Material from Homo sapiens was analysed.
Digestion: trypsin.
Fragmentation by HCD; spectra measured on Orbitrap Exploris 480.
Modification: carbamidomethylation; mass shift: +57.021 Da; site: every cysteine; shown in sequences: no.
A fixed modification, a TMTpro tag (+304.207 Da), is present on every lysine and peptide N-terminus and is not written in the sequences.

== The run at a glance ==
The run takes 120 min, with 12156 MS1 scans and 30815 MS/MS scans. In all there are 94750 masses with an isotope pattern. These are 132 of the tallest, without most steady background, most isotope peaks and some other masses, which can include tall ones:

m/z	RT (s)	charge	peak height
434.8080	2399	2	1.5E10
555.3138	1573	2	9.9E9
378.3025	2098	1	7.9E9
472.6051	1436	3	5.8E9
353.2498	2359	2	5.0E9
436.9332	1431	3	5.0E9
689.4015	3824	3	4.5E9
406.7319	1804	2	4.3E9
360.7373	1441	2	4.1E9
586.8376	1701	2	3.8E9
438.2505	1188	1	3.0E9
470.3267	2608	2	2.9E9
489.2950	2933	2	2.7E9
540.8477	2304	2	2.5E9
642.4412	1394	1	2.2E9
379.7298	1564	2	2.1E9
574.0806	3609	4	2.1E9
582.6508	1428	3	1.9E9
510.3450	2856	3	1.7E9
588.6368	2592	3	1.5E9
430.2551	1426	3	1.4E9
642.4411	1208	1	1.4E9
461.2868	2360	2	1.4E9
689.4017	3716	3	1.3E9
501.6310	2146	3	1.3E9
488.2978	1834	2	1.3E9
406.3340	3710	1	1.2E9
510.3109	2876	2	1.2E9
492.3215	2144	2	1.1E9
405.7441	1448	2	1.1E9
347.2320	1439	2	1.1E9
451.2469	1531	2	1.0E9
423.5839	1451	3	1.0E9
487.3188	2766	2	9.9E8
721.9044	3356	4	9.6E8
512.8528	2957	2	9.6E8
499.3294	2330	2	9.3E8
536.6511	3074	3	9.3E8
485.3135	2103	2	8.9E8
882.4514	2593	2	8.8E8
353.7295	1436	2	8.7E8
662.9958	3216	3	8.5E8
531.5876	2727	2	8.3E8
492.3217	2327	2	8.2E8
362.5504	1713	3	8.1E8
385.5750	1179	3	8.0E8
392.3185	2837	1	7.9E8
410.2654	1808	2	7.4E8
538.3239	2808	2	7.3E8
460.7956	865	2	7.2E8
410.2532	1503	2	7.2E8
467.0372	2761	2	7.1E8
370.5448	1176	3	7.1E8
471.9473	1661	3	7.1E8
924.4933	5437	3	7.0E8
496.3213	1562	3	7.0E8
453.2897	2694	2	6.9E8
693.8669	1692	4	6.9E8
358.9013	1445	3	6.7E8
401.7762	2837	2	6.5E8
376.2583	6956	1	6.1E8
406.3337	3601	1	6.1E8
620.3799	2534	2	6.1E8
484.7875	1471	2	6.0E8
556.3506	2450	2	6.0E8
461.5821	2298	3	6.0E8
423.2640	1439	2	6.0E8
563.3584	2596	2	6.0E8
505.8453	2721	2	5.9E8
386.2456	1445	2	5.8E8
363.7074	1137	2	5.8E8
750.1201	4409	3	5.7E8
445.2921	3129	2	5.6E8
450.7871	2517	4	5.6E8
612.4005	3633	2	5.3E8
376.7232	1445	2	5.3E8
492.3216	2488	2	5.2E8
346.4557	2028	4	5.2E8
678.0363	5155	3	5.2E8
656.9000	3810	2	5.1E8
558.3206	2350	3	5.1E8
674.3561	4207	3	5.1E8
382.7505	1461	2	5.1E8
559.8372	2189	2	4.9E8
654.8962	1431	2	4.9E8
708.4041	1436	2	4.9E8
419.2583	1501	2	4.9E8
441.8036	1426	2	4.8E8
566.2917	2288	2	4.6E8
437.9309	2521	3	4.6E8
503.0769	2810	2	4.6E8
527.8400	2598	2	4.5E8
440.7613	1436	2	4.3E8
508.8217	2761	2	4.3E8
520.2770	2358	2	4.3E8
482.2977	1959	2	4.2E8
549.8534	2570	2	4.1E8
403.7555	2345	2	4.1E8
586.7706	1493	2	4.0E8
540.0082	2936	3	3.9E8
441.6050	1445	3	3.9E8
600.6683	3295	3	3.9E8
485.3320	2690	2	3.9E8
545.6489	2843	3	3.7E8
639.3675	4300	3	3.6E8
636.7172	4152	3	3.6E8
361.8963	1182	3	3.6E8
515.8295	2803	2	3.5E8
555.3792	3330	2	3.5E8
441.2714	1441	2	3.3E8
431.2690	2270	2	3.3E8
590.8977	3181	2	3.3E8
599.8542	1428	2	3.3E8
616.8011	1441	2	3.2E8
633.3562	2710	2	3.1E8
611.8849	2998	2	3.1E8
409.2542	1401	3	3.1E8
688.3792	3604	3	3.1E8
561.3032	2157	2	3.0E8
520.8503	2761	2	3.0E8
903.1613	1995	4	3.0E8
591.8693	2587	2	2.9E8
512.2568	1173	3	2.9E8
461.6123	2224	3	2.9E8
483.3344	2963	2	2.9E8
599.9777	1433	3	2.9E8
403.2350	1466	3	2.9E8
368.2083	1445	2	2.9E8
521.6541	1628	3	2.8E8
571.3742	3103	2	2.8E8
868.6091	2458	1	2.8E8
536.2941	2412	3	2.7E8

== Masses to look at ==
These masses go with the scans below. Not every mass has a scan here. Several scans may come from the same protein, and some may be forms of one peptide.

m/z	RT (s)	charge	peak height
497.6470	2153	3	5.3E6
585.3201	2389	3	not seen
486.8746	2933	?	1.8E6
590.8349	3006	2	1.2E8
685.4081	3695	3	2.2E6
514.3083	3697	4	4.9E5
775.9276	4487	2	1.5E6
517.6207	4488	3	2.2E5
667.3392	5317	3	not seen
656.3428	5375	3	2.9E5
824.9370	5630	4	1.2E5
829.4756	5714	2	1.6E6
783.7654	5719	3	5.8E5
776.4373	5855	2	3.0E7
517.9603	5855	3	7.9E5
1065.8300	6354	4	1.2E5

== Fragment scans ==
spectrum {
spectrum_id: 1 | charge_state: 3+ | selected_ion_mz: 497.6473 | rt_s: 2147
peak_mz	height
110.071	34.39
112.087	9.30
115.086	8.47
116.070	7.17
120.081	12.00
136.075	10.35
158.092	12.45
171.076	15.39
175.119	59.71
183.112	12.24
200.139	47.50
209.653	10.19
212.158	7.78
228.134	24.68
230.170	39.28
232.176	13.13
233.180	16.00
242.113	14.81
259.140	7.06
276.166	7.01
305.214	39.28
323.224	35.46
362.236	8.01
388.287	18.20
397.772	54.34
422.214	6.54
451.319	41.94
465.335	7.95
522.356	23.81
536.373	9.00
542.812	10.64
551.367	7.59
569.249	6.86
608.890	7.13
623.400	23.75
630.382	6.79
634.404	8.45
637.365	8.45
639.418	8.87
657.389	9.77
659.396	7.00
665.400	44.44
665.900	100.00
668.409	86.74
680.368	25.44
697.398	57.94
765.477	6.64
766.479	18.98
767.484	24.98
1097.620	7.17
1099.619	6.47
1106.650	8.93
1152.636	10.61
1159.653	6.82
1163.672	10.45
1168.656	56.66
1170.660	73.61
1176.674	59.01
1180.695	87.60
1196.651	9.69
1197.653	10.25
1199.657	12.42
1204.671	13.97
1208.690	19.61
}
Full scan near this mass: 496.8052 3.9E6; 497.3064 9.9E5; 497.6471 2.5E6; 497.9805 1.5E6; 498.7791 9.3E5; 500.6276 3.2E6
Assigned peaks:
- y1 +R, 175.119
- y2 +T, 276.166
- y6, 697.398
- b1 +G, 362.236
- b2++ +K, 397.772
- b5++ +PPL, 551.367
- y1-NH3, 158.092
- y2-NH3, 259.140
- y6-NH3, 680.368
- imm. R-NH3, 112.087
- cleaved tag, 305.214
Best match: GKPPLNTR (secure)
Source protein: Heme oxygenase 1 (HMOX1, P09601)

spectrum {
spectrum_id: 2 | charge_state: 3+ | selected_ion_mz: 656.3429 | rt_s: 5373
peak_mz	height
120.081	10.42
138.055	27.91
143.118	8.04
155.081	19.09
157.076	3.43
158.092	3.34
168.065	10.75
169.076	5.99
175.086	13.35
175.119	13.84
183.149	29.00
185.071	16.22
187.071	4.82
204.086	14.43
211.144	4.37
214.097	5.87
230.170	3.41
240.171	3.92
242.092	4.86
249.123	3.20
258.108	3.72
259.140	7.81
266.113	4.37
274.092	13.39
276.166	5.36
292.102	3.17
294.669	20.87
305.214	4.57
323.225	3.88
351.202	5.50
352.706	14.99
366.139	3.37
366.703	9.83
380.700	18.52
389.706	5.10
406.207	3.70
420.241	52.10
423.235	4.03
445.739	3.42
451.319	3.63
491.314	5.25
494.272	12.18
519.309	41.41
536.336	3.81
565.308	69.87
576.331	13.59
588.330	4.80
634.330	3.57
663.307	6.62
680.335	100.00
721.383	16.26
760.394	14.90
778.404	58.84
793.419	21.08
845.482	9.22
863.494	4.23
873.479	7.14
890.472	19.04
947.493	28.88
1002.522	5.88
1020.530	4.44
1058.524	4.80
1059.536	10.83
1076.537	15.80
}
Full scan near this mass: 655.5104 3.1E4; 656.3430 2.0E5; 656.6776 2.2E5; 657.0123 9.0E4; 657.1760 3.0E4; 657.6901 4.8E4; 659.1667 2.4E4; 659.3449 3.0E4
Assigned peaks:
- y1 +R, 175.119
- y2 +T, 276.166
- y3 +F, 423.235
- y4 +A, 494.272
- y5 +A, 565.308
- y6 +D, 680.335
- y7 +I, 793.419
- y8 +P, 890.472
- y8++, 445.739
- y9 +G, 947.493
- y10 +E, 1076.537
- b1 +D, 420.241
- b2 +V, 519.309
- b3 +W(ox), 721.383
- b4 +G, 778.404
- b6 +IE, 1020.530
- y1-NH3, 158.092
- y2-NH3, 259.140
- y3-NH3, 406.207
- y6-NH3, 663.307
- y10-H2O, 1058.524
- b4-H2O, 760.394
- b5-H2O, 873.479
- b6-H2O, 1002.522
- b7-H2O, 1059.536
- a2, 491.314
- int GP, 155.081
- int PI-CO, 183.149
- int EG, 187.071
- int PI, 211.144
- int FT, 249.123
- int DAA, 258.108
- imm. F, 120.081
- cleaved tag, 305.214
Best match: DVW(ox)GIEGPIDAAFTR (probable)
Source protein: Vitronectin (VTN, P04004)

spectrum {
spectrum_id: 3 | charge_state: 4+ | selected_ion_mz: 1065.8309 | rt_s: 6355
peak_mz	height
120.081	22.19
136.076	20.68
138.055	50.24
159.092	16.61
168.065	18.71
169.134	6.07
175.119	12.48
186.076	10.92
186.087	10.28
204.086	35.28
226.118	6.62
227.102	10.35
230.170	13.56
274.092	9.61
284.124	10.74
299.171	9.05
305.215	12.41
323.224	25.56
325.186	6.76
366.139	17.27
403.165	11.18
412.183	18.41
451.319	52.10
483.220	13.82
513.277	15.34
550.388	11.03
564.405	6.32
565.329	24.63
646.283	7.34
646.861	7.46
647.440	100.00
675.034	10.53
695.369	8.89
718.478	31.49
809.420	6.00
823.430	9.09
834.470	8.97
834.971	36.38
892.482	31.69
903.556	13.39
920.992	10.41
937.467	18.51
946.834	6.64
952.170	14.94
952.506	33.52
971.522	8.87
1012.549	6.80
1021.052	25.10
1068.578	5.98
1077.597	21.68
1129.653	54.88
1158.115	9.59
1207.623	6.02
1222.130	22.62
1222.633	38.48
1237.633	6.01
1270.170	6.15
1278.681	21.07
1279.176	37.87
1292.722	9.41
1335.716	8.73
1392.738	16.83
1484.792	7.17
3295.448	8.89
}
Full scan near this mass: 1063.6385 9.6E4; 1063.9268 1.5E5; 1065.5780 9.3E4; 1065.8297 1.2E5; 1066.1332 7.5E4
Assigned peaks:
- y1 +K, 451.319
- y2 +V, 550.388
- y3 +P, 647.440
- y4 +A, 718.478
- y6 +GQ, 903.556
- y8 +PE, 1129.653
- y8++, 565.329
- y9 +Y, 1292.722
- y9++, 646.861
- b3 +ENF, 695.369
- b4 +Q, 823.430
- b5 +N, 937.467
- b8++ +WLK, 834.971
- b9++ +D, 892.482
- b10++ +G, 920.992
- b11++ +T, 971.522
- b12++ +V, 1021.052
- b13++ +L, 1077.597
- b15++ +CE, 1222.130
- b16++ +L, 1278.681
- b16-NH3++, 1270.170
- int NA, 186.087
- int PE, 227.102
- int PEG, 284.124
- int INA, 299.171
- int LCE, 403.165
- int PEGQ, 412.183
- int PEGQA, 483.220
- imm. F, 120.081
- imm. Y, 136.076
- imm. W, 159.092
- cleaved tag, 305.215
- b15++ iso1, 1222.633
- b16++ iso1, 1279.176
Best match: ENFQNWLKDGTVLCELINALYPEGQAPVK at M+1 (favoured); alternatively ENFQNWLKDGTVLCELIN(deam)ALYPEGQAPVK (outside chance)
A deamidated peptide is hard to tell from a heavier isotope of the unmodified one.
Source protein: Transgelin-2 (TAGLN2, P37802)

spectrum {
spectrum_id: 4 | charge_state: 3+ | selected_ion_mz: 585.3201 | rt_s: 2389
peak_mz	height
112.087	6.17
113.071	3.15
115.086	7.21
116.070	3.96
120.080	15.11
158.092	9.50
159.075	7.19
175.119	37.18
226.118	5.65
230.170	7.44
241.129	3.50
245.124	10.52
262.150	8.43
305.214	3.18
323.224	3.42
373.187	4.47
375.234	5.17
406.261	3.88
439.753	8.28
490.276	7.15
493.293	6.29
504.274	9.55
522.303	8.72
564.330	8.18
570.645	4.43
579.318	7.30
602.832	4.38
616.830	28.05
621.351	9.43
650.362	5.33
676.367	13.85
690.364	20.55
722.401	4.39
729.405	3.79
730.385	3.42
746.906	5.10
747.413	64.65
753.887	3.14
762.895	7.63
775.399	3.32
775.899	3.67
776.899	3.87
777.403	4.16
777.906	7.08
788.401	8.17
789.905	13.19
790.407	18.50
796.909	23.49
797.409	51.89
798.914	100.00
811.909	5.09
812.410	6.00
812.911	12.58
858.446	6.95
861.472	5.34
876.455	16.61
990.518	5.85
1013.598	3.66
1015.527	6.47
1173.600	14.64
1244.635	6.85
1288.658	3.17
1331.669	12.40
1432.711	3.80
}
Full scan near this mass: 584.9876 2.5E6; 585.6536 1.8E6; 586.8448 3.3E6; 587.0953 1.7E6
Assigned peaks:
- y1 +R, 175.119
- y2 +S, 262.150
- y3 +I, 375.234
- y4 +F, 522.303
- y5 +Q, 650.362
- y6 +P, 747.413
- y7 +Q(deam), 876.455
- b1 +T, 406.261
- b2 +S, 493.293
- b3 +A, 564.330
- b4 +G, 621.351
- b5 +T, 722.401
- b6++ +R, 439.753
- b7++ +Q(deam), 504.274
- b9++ +PQ, 616.830
- b10++ +F, 690.364
- b11++ +I, 746.906
- y1-NH3, 158.092
- y2-NH3, 245.124
- y6-H2O, 729.405
- y6-NH3, 730.385
- y7-H2O, 858.446
- y8-NH3, 1015.527
- y10-NH3, 1173.600
- y11-NH3, 1244.635
- y12-NH3, 1331.669
- b6-NH3, 861.472
- b7-NH3, 990.518
- prec-H2O+++, 579.318
- int SA, 159.075
- int PQ, 226.118
- int PQF, 373.187
- imm. R-NH3, 112.087
- imm. F, 120.080
- cleaved tag, 305.214
Best match: TSAGTRQ(deam)PQFISR (secure)
Source protein: Vitronectin (VTN, P04004)

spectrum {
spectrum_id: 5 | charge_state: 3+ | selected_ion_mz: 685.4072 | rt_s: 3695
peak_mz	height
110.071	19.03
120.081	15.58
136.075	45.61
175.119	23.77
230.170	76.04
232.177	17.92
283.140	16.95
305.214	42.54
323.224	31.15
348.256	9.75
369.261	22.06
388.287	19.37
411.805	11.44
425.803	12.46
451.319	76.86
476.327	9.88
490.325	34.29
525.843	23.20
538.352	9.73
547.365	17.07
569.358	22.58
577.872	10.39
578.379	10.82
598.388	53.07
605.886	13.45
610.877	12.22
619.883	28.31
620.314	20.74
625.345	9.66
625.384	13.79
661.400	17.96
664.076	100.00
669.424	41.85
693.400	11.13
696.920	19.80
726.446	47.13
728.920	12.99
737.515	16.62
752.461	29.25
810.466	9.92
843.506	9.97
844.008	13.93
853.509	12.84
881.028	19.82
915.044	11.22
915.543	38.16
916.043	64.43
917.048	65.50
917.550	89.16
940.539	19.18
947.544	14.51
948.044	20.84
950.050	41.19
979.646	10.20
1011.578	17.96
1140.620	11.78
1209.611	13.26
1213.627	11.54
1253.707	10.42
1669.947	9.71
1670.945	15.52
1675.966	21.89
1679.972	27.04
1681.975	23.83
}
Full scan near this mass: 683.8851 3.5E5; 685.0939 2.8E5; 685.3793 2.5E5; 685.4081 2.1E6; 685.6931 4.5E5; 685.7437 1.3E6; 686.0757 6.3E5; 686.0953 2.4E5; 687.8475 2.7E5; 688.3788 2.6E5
Assigned peaks:
- y1 +K, 451.319
- y2 +F, 598.388
- y3 +A, 669.424
- b1 +K, 737.515
- b1++, 369.261
- b2++ +I, 425.803
- b3 +Q(deam), 979.646
- b3++, 490.325
- b4++ +A, 525.843
- b5++ +S, 569.358
- b6++ +T, 619.883
- b7++ +M(ox), 693.400
- b8++ +A, 728.920
- y4-CH4SO, 752.461
- y5-CH4SO, 853.509
- y6-CH4SO, 940.539
- y7-CH4SO, 1011.578
- y8-CH4SO, 1140.620
- y9-CH4SO, 1253.707
- b6-H2O++, 610.877
- prec-CH4SO+++, 664.076
- imm. F, 120.081
- cleaved tag, 305.214
Best match: KIQ(deam)ASTM(ox)AFK (secure)
Source protein: Transgelin-2 (TAGLN2, P37802)

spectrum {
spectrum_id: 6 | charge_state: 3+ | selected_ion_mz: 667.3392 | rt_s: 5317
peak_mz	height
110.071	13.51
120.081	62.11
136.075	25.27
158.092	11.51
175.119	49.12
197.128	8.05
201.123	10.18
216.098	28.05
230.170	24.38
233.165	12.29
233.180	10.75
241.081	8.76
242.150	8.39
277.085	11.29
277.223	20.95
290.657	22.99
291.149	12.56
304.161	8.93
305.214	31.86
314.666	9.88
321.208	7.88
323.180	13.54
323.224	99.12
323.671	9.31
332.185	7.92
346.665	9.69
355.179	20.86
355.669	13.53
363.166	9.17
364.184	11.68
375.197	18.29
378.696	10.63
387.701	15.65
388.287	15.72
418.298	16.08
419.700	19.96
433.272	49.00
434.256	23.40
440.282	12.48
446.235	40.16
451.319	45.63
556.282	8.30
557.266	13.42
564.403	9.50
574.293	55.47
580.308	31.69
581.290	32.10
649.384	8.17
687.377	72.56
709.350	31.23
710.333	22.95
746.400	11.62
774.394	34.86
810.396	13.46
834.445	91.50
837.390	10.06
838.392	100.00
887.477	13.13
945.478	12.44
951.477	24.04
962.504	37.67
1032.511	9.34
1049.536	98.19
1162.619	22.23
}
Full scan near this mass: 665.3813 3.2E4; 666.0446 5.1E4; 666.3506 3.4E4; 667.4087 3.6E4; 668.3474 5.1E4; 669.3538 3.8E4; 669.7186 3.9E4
Assigned peaks:
- y1 +R, 175.119
- y2 +E, 304.161
- y3 +A, 375.197
- y4 +A, 446.235
- y5 +Q, 574.293
- y6 +L, 687.377
- y7 +F, 834.445
- y8 +Q, 962.504
- y9 +S, 1049.536
- y10 +I, 1162.619
- b1 +Q, 433.272
- b2 +M(ox), 580.308
- b3 +E, 709.350
- b4 +Q(deam), 838.392
- b5 +I, 951.477
- y1-NH3, 158.092
- y5-H2O, 556.282
- y5-NH3, 557.266
- y8-NH3, 945.478
- y9-NH3, 1032.511
- b4-CH4SO, 774.394
- b5-CH4SO, 887.477
- a4, 810.396
- int IS, 201.123
- int SQ, 216.098
- int LQ, 242.150
- int M(ox)E, 277.085
- int SQF, 363.166
- imm. F, 120.081
- cleaved tag, 305.214
Best match: QM(ox)EQ(deam)ISQFLQAAER (uncertain); alternatively Q(deam)M(ox)EQISQFLQAAER (uncertain)
These differ only in where the modification sits.
Source protein: Transgelin-2 (TAGLN2, P37802)

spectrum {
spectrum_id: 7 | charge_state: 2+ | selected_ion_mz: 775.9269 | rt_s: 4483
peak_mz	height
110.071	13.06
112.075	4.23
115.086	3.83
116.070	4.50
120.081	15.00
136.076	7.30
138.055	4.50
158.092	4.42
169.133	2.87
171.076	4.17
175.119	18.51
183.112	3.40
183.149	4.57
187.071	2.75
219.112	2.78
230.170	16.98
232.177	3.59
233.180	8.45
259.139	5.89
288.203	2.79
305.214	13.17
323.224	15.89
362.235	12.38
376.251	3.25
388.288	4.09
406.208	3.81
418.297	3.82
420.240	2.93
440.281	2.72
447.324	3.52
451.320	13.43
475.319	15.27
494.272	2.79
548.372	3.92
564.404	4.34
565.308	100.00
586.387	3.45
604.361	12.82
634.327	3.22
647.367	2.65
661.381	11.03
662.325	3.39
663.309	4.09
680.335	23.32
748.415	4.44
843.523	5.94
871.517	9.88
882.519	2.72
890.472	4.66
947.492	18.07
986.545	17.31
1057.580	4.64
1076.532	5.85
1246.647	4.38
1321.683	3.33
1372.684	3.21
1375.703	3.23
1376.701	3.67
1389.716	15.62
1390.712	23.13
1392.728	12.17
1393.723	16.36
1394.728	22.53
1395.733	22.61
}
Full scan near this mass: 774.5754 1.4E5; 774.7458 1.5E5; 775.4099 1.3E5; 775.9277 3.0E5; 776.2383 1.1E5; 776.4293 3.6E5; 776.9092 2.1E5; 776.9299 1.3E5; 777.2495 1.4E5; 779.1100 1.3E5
Compared with scan 2, the neutral mass is about 416.17 Da lighter. Recurring here: scan 2's y1, y4, y5, y6, y8, y9 and y10. Shifted by that mass: that scan's b4 to 362.235 (b1 here), b6 to 604.361 (b3 here).
Assigned peaks:
- y1 +R, 175.119
- y4 +AFT, 494.272
- y5 +A, 565.308
- y6 +D, 680.335
- y8 +PI, 890.472
- y9 +G, 947.492
- y10 +E, 1076.532
- b1 +G, 362.235
- b2 +I, 475.319
- b3 +E, 604.361
- b4 +G, 661.381
- b6 +PI, 871.517
- b7 +D, 986.545
- b8 +A, 1057.580
- y1-NH3, 158.092
- y2-NH3, 259.139
- y3-NH3, 406.208
- y6-H2O, 662.325
- y6-NH3, 663.309
- a2, 447.324
- a6, 843.523
- int EG, 187.071
- int AF, 219.112
- imm. F, 120.081
- cleaved tag, 305.214
Best match: GIEGPIDAAFTR (secure)
Source protein: Vitronectin (VTN, P04004)

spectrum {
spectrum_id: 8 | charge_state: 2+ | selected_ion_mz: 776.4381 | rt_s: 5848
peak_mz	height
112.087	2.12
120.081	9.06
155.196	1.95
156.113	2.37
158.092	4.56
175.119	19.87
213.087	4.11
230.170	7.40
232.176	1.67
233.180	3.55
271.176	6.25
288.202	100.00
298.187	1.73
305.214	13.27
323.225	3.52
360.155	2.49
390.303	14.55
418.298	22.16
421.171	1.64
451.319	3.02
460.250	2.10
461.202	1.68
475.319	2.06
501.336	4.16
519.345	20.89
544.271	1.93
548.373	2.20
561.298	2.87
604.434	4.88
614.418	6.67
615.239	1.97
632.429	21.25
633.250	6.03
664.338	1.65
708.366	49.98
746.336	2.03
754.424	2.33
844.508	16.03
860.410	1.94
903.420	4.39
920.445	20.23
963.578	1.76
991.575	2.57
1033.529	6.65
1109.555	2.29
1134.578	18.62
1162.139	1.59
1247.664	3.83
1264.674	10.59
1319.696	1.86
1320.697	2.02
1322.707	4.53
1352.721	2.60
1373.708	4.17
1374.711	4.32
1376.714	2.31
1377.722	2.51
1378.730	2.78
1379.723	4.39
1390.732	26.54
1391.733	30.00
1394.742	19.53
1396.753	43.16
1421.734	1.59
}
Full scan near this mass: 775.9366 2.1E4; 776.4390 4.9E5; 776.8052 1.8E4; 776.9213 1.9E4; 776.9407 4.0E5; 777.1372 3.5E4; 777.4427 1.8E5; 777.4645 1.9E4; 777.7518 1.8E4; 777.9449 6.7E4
Assigned peaks:
- y1 +R, 175.119
- y2 +L, 288.202
- y4 +GD, 460.250
- y5 +T, 561.298
- y6 +F, 708.366
- y8 +PD, 920.445
- y9 +L, 1033.529
- y10 +T, 1134.578
- b1 +I, 418.298
- b2 +T, 519.345
- b3 +L, 632.429
- b5 +PD, 844.508
- b6 +F, 991.575
- b9 +TGD, 1264.674
- y1-NH3, 158.092
- y2-NH3, 271.176
- y5-NH3, 544.271
- y8-NH3, 903.420
- b2-H2O, 501.336
- b3-H2O, 614.418
- a1, 390.303
- a3, 604.434
- a6, 963.578
- int PD, 213.087
- int PDF, 360.155
- int DFTG, 421.171
- int PDFT, 461.202
- int PDFTGD, 633.250
- imm. R-NH3, 112.087
- imm. F, 120.081
- cleaved tag, 305.214
Best match: ITLPDFTGDLR (secure)
Source protein: Lipopolysaccharide-binding protein (LBP, P18428)

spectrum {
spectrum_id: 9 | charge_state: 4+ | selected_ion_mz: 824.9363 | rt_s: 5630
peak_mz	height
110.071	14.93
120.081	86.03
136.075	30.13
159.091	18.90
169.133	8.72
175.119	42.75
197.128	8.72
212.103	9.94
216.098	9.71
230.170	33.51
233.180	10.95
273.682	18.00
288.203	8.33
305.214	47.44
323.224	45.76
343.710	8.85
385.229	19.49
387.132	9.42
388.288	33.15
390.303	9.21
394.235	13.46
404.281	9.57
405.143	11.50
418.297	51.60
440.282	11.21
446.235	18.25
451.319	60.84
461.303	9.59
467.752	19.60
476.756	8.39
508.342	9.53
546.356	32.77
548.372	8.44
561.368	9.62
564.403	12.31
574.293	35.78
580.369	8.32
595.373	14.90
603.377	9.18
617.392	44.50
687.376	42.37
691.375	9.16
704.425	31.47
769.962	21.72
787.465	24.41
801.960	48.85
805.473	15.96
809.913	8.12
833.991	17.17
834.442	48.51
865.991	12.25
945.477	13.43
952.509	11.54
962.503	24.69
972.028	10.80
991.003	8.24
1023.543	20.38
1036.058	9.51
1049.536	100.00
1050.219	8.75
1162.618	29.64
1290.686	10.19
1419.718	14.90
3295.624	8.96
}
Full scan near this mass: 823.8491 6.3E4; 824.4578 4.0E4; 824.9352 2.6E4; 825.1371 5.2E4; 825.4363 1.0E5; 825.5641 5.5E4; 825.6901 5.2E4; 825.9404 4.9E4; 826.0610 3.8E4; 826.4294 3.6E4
Assigned peaks:
- y1 +R, 175.119
- y4 +AAE, 446.235
- y5 +Q, 574.293
- y6 +L, 687.376
- y7 +F, 834.442
- y8 +Q, 962.503
- y9 +S, 1049.536
- y10 +I, 1162.618
- y11 +Q, 1290.686
- y12 +E, 1419.718
- b1 +I, 418.297
- b2 +Q, 546.356
- b3 +A, 617.392
- b4 +S, 704.425
- b5 +T, 805.473
- b6 +M(ox), 952.509
- b7 +A, 1023.543
- b9++ +FK, 801.960
- b10++ +Q, 865.991
- y8-NH3, 945.477
- b5-H2O, 787.465
- a1, 390.303
- int SQ, 216.098
- int QM(ox)E-H2O, 387.132
- int QM(ox)E, 405.143
- int KQ, 561.368
- imm. F, 120.081
- cleaved tag, 305.214
Best match: IQASTM(ox)AFKQM(ox)EQISQFLQAAER (secure)
Source protein: Transgelin-2 (TAGLN2, P37802)

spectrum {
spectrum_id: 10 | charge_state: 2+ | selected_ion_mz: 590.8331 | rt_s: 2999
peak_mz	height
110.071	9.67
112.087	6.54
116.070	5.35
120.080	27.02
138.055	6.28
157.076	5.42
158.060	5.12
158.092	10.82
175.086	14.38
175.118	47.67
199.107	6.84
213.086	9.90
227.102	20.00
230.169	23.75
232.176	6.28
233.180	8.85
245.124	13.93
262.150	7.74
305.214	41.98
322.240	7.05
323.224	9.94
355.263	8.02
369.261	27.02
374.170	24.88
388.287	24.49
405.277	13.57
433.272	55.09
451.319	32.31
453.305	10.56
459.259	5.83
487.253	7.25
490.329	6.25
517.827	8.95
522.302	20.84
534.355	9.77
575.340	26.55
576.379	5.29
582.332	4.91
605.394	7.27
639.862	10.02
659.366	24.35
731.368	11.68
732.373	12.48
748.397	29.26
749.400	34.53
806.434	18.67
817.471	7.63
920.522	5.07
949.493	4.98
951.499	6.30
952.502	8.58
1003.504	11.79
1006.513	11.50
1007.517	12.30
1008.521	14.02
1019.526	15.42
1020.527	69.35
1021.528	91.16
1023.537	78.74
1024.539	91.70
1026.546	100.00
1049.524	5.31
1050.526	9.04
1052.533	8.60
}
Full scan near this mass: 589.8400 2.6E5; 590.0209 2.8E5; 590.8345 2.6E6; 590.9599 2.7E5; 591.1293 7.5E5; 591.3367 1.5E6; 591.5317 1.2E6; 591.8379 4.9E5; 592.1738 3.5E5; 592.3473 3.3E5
Relative to scan 4, this peptide measures about 573.29 Da lighter. Recurring here: that scan's y1, y2 and y4.
Assigned peaks:
- y1 +R, 175.118
- y2 +S, 262.150
- y4 +FI, 522.302
- y6 +PQ(deam), 748.397
- b1 +Q, 433.272
- b3 +PQ(deam), 659.366
- b4 +F, 806.434
- y1-NH3, 158.092
- y2-NH3, 245.124
- y6-NH3, 731.368
- a1, 405.277
- int PQ(deam)F, 374.170
- int PQ(deam)FI, 487.253
- imm. R-NH3, 112.087
- imm. F, 120.080
- cleaved tag, 305.214
Best match: QPQ(deam)FISR (secure)
Source protein: Vitronectin (VTN, P04004) (or a close relative)

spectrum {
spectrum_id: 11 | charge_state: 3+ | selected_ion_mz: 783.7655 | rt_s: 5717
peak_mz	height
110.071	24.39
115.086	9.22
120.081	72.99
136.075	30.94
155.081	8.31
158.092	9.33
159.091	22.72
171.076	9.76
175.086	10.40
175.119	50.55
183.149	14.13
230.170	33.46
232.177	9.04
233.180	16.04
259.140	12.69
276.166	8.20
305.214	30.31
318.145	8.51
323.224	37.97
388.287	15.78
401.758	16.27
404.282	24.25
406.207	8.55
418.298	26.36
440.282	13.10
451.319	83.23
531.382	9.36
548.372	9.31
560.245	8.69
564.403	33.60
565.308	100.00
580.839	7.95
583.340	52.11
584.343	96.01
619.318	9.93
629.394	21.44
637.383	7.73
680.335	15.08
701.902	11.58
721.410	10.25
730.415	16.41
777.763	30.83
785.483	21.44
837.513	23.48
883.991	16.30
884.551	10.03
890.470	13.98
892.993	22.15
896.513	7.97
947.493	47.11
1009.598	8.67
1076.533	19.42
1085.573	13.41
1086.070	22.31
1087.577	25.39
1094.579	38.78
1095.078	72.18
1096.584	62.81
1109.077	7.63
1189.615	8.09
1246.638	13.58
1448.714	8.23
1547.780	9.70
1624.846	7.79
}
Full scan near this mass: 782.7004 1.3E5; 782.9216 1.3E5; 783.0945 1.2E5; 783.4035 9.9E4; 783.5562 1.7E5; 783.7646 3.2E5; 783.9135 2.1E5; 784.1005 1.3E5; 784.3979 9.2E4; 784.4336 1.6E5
Relative to scan 2, the neutral mass is about 382.27 Da heavier. The peaks in common include that scan's y1, y2, y5, y6, y8, y9 and y10.
Assigned peaks:
- y1 +R, 175.119
- y2 +T, 276.166
- y5 +AAF, 565.308
- y6 +D, 680.335
- y8 +PI, 890.470
- y9 +G, 947.493
- y10 +E, 1076.533
- y11 +I, 1189.615
- y12 +G, 1246.638
- y13 +W(ox), 1448.714
- y14 +V, 1547.780
- b1 +L, 418.298
- b2 +I, 531.382
- b4++ +RD, 401.758
- b7++ +VW(ox)G, 580.839
- b8++ +I, 637.383
- b9++ +E, 701.902
- b10++ +G, 730.415
- b13++ +PID, 892.993
- y1-NH3, 158.092
- y2-NH3, 259.140
- y3-NH3, 406.207
- b4-NH3, 785.483
- b5-NH3, 884.551
- b10-H2O++, 721.410
- b13-H2O++, 883.991
- prec-H2O+++, 777.763
- int GP, 155.081
- imm. F, 120.081
- imm. W, 159.091
- cleaved tag, 305.214
Best match: LIRDVW(ox)GIEGPIDAAFTR (probable)
Source protein: Vitronectin (VTN, P04004)

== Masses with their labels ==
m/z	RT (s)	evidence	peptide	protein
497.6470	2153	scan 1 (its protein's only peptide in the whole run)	GKPPLNTR	HMOX1 (rests on one peptide)
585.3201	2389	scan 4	TSAGTRQ(deam)PQFISR	VTN
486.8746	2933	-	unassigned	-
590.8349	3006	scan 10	QPQ(deam)FISR	VTN (or a close relative)
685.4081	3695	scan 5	KIQ(deam)ASTM(ox)AFK	TAGLN2
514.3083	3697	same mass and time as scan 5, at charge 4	KIQ(deam)ASTM(ox)AFK	TAGLN2
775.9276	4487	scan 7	GIEGPIDAAFTR	VTN
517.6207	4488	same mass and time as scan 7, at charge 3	GIEGPIDAAFTR	VTN
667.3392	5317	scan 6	QM(ox)EQ(deam)ISQFLQAAER (site uncertain)	TAGLN2
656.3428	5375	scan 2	DVW(ox)GIEGPIDAAFTR	VTN
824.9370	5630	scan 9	IQASTM(ox)AFKQM(ox)EQISQFLQAAER	TAGLN2
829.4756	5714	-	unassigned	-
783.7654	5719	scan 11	LIRDVW(ox)GIEGPIDAAFTR	VTN
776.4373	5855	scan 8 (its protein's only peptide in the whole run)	ITLPDFTGDLR	LBP (rests on one peptide)
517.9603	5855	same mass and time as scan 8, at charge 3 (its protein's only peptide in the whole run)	ITLPDFTGDLR	LBP (rests on one peptide)
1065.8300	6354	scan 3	ENFQNWLKDGTVLCELINALYPEGQAPVK at M+1 (uncertain)	TAGLN2

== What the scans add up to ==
- Scans 2, 4, 7, 10 and 11: 5 peptides of Vitronectin (VTN, P04004). These scans cover residues 195-212 and 325-337 of its 478 residues. 1 of the peptides could also come from a close relative.
- Scans 3, 5, 6 and 9: 4 peptides of Transgelin-2 (TAGLN2, P37802). These scans cover residues 50-102 of its 199 residues.